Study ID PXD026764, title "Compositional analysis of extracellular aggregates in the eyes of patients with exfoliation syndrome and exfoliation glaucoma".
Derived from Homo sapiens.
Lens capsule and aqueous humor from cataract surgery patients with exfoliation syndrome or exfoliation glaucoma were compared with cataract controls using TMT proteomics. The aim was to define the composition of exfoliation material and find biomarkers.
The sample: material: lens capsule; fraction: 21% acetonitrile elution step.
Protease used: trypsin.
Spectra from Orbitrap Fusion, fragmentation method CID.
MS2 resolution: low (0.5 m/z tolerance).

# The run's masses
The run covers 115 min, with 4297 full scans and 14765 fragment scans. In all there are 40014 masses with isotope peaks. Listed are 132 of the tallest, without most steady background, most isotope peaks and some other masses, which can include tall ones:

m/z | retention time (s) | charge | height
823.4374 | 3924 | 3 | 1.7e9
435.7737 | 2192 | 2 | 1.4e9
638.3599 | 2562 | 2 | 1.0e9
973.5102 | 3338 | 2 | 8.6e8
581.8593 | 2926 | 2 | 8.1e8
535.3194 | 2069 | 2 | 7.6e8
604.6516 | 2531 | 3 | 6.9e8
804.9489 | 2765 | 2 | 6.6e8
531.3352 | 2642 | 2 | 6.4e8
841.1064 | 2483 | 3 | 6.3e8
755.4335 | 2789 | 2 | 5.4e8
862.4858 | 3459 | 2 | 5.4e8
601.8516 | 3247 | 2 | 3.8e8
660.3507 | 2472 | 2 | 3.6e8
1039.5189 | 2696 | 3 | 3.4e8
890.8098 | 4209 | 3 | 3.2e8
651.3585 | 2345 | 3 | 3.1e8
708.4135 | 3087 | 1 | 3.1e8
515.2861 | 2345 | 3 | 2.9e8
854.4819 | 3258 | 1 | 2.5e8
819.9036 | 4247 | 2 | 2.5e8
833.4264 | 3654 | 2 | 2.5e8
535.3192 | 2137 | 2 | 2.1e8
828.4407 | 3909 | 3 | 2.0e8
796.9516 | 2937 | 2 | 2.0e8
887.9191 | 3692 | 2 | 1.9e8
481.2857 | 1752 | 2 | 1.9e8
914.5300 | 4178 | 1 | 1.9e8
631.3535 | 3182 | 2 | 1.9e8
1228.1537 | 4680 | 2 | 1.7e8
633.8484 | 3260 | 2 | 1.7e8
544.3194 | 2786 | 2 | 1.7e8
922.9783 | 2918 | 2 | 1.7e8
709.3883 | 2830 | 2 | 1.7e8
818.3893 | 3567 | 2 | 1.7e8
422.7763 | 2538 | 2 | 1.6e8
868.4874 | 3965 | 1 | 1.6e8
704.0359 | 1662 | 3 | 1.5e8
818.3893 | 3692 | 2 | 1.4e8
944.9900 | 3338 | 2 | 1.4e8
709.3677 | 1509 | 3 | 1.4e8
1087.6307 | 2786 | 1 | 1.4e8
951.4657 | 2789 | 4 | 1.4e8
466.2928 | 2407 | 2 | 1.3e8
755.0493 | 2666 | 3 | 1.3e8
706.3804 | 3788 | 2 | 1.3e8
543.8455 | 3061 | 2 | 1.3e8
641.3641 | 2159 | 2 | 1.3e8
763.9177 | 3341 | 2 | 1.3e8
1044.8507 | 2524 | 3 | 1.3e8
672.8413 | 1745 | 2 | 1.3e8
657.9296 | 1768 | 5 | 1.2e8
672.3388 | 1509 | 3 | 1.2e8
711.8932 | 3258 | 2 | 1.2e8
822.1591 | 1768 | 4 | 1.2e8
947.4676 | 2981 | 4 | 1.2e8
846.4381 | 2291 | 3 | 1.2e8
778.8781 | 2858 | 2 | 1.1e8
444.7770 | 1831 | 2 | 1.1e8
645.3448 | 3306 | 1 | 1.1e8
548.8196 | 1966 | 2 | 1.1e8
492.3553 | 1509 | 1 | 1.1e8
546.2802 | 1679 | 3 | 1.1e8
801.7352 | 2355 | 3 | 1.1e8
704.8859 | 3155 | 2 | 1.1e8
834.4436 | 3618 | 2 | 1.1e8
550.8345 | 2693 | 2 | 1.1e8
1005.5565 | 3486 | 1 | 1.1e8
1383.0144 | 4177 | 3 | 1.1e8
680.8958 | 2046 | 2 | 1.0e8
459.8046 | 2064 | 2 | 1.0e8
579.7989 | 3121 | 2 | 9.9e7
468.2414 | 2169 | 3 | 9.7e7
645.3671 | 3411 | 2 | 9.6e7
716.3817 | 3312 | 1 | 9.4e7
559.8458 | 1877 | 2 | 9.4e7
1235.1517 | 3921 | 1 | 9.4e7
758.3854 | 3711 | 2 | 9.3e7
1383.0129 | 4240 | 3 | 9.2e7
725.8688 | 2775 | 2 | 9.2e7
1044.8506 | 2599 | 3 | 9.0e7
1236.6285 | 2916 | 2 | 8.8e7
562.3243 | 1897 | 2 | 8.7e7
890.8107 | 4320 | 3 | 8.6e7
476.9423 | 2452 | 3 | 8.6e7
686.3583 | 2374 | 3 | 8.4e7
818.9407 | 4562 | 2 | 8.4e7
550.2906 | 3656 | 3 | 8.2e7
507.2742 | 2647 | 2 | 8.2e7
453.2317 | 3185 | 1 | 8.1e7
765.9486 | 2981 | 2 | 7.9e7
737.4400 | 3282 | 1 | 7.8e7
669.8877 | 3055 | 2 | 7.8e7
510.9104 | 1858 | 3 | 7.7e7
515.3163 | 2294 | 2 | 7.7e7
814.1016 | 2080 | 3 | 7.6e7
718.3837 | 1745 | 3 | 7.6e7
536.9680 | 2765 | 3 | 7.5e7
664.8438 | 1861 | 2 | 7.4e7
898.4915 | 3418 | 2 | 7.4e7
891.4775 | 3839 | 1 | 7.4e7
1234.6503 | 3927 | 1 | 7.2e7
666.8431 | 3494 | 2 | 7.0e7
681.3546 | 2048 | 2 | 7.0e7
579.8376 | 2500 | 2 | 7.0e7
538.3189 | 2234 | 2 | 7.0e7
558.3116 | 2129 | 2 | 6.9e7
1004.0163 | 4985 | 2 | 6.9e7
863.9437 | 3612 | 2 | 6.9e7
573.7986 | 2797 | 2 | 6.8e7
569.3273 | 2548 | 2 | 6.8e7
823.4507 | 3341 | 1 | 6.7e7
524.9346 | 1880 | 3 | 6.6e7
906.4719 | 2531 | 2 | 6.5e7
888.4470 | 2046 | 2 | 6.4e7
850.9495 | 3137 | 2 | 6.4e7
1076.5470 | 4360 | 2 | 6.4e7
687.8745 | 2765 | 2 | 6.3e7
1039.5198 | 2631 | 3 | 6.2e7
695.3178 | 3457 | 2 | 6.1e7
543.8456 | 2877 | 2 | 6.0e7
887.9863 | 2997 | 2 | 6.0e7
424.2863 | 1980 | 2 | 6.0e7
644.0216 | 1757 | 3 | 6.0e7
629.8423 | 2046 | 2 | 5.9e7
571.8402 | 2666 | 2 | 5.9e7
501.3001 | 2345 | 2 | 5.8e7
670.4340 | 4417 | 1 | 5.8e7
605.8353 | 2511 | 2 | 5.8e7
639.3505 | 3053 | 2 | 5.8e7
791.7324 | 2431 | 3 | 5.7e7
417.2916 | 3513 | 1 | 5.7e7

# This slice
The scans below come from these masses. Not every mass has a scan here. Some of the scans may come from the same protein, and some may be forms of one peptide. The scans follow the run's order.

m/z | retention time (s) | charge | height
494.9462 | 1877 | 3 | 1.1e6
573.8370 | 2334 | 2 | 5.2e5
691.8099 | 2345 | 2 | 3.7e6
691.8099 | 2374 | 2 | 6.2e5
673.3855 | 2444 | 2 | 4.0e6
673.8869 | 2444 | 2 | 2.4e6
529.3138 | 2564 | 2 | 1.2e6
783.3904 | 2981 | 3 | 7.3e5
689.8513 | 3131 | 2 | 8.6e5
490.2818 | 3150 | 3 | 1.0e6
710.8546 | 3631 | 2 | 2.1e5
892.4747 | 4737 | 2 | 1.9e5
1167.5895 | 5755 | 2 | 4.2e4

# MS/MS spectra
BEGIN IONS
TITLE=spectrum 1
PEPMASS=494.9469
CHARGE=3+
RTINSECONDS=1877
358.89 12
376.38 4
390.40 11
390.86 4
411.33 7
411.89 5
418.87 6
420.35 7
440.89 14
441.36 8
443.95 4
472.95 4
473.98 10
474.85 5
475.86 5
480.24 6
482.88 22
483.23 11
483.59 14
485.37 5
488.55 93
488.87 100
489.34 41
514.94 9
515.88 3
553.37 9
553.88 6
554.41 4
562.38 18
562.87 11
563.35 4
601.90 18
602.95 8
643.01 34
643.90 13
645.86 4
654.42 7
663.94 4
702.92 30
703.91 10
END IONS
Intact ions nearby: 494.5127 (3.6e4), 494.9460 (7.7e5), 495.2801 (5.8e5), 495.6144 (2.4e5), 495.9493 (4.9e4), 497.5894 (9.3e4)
Peak labels: y(3) 358.89, b(5) 2+ 390.40, y(7) 2+ 420.35, b(6) 2+ 440.89, b(2) 443.95, y(4) 473.98, prec-H2O 3+ 488.87, b(3) 514.94, b(3) 13C 515.88, b(8) 2+ 562.38, y(5) 601.90, y(5) 13C 602.95, b(4) 643.01, b(4) 13C 643.90, y(6) 702.92, y(6) 13C 703.91
Candidates: {"[+229.1629]-TLAQHTQDIAR": "90%"}
Protein: EMILIN-3 (EMILIN3, Q9NT22)

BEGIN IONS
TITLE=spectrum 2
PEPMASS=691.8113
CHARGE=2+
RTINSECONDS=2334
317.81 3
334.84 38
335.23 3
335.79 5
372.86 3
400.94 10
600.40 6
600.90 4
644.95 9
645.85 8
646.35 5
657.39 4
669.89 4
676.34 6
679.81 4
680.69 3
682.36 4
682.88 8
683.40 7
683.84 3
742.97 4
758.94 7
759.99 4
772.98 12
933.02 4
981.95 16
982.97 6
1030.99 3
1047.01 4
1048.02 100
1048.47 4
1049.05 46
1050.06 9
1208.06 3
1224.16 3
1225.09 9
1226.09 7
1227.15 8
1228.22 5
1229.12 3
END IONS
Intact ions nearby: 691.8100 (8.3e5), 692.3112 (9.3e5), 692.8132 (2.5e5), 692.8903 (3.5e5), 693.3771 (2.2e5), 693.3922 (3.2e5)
Peak labels: y(2)-NH3 317.81, y(2) 334.84, a(2) 372.86, b(2) 400.94, b(4) 644.95, prec-H2O 2+ 682.36, b(5) 772.98, b(6) 933.02, y(7) 981.95, y(7) 13C 982.97, b(7)-NH3 1030.99, b(7) 1048.02, b(8) 1208.06
Candidates: {"[+229.1629]-GNPFQC[+57.0215]DC[+57.0215]R": "95%"}
Protein: Leucine-rich repeat LGI family member 4 (LGI4, Q8N135)

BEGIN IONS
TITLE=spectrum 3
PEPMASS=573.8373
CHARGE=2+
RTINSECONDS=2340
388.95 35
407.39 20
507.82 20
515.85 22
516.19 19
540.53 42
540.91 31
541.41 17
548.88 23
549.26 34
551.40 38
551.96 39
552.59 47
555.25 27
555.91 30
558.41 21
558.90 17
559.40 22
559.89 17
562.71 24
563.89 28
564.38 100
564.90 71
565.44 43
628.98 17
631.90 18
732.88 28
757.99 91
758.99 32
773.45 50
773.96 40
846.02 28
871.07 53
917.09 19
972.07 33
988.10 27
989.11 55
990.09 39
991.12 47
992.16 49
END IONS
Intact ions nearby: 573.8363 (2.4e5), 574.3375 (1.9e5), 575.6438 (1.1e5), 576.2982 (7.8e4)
Peak labels: y(3) 388.95, prec-H2O 2+ 564.38, b(4) 628.98, y(6) 732.88, b(5) 757.99, b(5) 13C 758.99, y(7) 846.02, b(6) 871.07, b(7) 972.07
Candidates: {"[+229.1629]-ALSQEITR": "95%"}
Protein: Cytokine-like protein 1 (CYTL1, Q9NRR1)

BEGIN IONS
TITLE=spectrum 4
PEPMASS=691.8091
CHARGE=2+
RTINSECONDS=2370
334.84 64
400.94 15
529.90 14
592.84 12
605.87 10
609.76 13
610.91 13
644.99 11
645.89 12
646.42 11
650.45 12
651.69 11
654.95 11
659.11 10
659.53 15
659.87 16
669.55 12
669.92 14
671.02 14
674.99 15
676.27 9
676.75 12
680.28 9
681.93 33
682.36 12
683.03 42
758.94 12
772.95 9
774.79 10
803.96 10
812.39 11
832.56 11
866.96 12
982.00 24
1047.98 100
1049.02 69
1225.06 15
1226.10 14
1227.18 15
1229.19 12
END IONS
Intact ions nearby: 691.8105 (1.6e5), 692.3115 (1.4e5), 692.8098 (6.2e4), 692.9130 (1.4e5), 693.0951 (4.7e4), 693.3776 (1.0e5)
Same precursor as scan 2. Shared peaks include scan 2's b(2), b(4), b(5), b(7), y(2) and y(7).
Peak labels: y(2) 334.84, b(2) 400.94, y(4)-NH3 592.84, y(4) 609.76, b(4) 644.99, prec-H2O 2+ 682.36, b(5) 772.95, y(6)-H2O 866.96, y(7) 982.00, b(7) 1047.98, b(7) 13C 1049.02
Candidates: {"[+229.1629]-GNPFQC[+57.0215]DC[+57.0215]R": "85%"}
Protein: Leucine-rich repeat LGI family member 4 (LGI4, Q8N135)

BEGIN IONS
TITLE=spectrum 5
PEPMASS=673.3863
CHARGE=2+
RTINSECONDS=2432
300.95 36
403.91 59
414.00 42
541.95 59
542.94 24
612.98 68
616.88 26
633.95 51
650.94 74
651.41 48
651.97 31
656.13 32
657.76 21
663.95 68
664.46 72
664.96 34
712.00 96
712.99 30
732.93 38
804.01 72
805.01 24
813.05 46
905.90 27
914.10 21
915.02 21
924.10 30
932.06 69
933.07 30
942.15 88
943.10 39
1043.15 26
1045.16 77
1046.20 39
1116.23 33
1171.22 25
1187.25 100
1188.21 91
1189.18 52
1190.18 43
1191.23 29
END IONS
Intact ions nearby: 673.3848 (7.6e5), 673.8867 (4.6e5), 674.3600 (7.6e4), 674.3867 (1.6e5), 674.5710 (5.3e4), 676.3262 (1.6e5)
Peak labels: b(1) 300.95, y(3) 403.91, b(2) 414.00, b(3) 541.95, b(3) 13C 542.94, b(4) 612.98, y(5)-NH3 616.88, y(5) 633.95, prec-H2O 2+ 663.95, b(5) 712.00, b(5) 13C 712.99, y(6) 732.93, y(7) 804.01, y(7) 13C 805.01, b(6) 813.05, y(8)-H2O 914.10, y(8)-NH3 915.02, y(8) 932.06, y(8) 13C 933.07, b(7) 942.15, b(7) 13C 943.10, b(8) 1043.15, y(9) 1045.16, y(9) 13C 1046.20, b(9) 1171.22
Candidates: {"[+229.1629]-ALQAVTETQR": "99%"}
Protein: EMILIN-3 (EMILIN3, Q9NT22)

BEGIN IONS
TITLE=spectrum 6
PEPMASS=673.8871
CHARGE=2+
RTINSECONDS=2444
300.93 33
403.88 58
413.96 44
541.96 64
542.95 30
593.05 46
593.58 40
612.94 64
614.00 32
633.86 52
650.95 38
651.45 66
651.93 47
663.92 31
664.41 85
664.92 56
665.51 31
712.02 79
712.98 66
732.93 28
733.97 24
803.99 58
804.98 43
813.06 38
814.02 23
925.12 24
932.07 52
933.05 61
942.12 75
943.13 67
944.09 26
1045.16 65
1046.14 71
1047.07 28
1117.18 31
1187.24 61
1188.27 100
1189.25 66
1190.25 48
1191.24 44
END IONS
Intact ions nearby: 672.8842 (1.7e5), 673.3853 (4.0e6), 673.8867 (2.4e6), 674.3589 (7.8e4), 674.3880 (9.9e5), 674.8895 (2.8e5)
Peak labels: b(1) 300.93, y(3) 403.88, b(2) 413.96, b(3) 541.96, b(3) 13C 542.95, b(4) 612.94, b(4) 13C 614.00, y(5) 633.86, prec-H2O 2+ 663.92, b(5) 712.02, y(6) 732.93, y(7) 803.99, b(6) 813.06, b(6) 13C 814.02, b(7)-NH3 925.12, y(8) 932.07, b(7) 942.12, y(9) 1045.16
Candidates: {"[+229.1629]-ALQAVTETQR at M+1": "99%"}
Protein: EMILIN-3 (EMILIN3, Q9NT22)

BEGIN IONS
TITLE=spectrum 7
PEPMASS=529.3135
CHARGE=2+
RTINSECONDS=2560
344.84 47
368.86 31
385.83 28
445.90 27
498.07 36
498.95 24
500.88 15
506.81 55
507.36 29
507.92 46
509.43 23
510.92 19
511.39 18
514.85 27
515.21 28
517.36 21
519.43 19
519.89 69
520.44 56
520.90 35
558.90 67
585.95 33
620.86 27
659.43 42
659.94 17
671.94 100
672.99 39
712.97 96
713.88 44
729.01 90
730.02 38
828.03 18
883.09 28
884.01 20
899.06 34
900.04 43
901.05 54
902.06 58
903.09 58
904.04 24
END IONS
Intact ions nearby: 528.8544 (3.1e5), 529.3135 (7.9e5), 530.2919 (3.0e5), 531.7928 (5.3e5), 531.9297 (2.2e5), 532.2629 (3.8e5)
Peak labels: b(1) 344.84, y(4) 385.83, b(2) 445.90, prec-H2O 2+ 519.89, b(3) 558.90, b(4) 671.94, b(4) 13C 672.99, y(7) 712.97, y(7) 13C 713.88, b(5) 729.01, b(5) 13C 730.02, b(7) 883.09, b(7) 13C 884.01
Candidates: {"[+229.1629]-DTLLGPGR": "95%"}
Protein: L-dopachrome tautomerase (DCT, P40126)

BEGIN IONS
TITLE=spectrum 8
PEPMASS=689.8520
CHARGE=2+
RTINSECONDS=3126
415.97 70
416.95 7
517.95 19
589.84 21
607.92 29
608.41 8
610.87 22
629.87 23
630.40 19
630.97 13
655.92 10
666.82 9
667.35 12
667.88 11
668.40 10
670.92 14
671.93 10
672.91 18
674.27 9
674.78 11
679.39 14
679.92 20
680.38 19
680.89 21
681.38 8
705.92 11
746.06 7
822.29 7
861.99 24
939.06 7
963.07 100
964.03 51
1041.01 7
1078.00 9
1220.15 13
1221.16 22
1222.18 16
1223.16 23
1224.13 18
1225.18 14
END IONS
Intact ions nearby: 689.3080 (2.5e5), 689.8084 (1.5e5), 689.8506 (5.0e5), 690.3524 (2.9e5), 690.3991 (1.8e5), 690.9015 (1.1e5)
Peak labels: -
Candidates: no confident match

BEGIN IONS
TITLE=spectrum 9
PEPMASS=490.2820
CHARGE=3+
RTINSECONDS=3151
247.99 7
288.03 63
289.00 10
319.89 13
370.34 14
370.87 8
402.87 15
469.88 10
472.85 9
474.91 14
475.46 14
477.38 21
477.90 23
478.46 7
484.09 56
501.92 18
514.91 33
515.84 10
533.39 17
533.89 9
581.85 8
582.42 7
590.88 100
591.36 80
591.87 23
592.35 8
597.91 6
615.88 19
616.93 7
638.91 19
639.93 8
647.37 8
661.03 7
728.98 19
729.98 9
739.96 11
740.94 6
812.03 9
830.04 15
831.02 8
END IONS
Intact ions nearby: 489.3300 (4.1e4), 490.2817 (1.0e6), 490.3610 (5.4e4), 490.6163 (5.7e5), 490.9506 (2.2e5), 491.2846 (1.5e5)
Peak labels: y(5) 2+ 319.89, y(6) 2+ 370.34, y(3) 402.87, b(7)-H2O 2+ 474.91, y(8) 2+ 477.90, y(4) 501.92, b(3) 514.91, b(3) 13C 515.84, b(8) 2+ 533.39, b(9) 2+ 590.88, b(4)-H2O 597.91, b(4) 615.88, b(4) 13C 616.93, y(5) 638.91, y(5) 13C 639.93, b(10) 2+ 647.37, b(5) 728.98, b(5) 13C 729.98, y(6) 739.96, y(6) 13C 740.94, b(6)-H2O 812.03, b(6) 830.04, b(6) 13C 831.02
Candidates: {"[+229.1629]-GLDTLTHVDLR": "99%"}
Protein: Leucine-rich repeat LGI family member 4 (LGI4, Q8N135)

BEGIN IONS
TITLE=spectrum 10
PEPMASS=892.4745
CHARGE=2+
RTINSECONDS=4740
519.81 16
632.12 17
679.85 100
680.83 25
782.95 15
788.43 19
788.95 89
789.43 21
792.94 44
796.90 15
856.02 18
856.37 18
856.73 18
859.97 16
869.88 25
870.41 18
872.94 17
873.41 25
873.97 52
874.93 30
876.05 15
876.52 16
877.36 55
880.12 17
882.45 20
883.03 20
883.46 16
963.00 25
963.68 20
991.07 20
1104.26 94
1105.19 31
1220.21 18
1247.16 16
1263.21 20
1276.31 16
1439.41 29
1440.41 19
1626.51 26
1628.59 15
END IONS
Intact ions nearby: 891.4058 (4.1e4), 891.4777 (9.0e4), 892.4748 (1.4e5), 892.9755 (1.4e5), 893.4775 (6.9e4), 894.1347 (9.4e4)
Peak labels: b(4) 679.85, b(4) 13C 680.83, b(5) 792.94, b(6)-H2O 873.97, b(6)-H2O 13C 874.93, prec-H2O 2+ 883.03, b(7) 963.00, y(8) 991.07, y(9) 1104.26, y(9) 13C 1105.19, b(9) 1220.21, y(11) 1276.31, y(12) 1439.41, y(12) 13C 1440.41
Candidates: {"[+229.1629]-DYGDIVAQELLYR": "95%"}
Protein: Mesoderm-specific transcript homolog protein (MEST, Q5EB52)

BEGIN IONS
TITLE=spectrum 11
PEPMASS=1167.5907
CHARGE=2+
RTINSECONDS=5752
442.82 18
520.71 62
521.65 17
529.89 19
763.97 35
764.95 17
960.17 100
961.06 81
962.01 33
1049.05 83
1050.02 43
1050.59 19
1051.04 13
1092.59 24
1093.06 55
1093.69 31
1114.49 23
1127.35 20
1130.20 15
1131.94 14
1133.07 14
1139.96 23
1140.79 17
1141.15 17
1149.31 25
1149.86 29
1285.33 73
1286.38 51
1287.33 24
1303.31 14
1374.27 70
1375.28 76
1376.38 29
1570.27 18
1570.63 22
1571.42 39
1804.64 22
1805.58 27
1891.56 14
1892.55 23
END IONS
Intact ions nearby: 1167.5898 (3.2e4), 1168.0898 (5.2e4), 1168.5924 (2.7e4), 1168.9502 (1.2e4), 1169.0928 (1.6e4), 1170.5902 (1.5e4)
Peak labels: y(4) 442.82, y(5) 529.89, y(7) 763.97, y(7) 13C 764.95, y(9) 960.17, b(8) 1049.05, b(8) 13C 1050.02, y(12) 1285.33, y(12) 13C 1286.38, b(11) 1374.27, b(11) 13C 1375.28, b(13) 1570.63, b(15) 1804.64, b(15) 13C 1805.58, b(16) 1891.56
Candidates: {"[+229.1629]-DSALC[+57.0215]EGSPDLPVSFSPTLL": "40%"}
Protein: Leucine-rich repeat LGI family member 4 (LGI4, Q8N135), if the peptide is right

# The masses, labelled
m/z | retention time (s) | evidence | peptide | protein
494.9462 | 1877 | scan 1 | [+229.1629]-TLAQHTQDIAR | EMILIN3
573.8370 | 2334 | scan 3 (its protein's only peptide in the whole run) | [+229.1629]-ALSQEITR | CYTL1 (rests on one peptide)
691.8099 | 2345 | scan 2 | [+229.1629]-GNPFQC[+57.0215]DC[+57.0215]R | LGI4
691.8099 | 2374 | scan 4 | [+229.1629]-GNPFQC[+57.0215]DC[+57.0215]R | LGI4
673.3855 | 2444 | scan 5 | [+229.1629]-ALQAVTETQR | EMILIN3
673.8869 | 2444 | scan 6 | [+229.1629]-ALQAVTETQR at M+1 | EMILIN3
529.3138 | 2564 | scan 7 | [+229.1629]-DTLLGPGR | DCT
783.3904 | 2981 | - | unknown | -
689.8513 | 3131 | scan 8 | unknown | -
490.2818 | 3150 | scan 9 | [+229.1629]-GLDTLTHVDLR | LGI4
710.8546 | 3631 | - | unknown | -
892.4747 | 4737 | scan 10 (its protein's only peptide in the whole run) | [+229.1629]-DYGDIVAQELLYR | MEST (rests on one peptide)
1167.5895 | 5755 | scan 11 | [+229.1629]-DSALC[+57.0215]EGSPDLPVSFSPTLL (only a guess) | LGI4, if the peptide is right

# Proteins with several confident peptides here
- Scans 1, 5 and 6: 2 peptides of EMILIN-3 (EMILIN3, Q9NT22). These scans cover residues 401-410 and 734-744 of its 766 residues.
- Scans 2, 4 and 9: 2 peptides of Leucine-rich repeat LGI family member 4 (LGI4, Q8N135). These scans cover residues 146-165 of its 537 residues. Scan 11 may belong here too.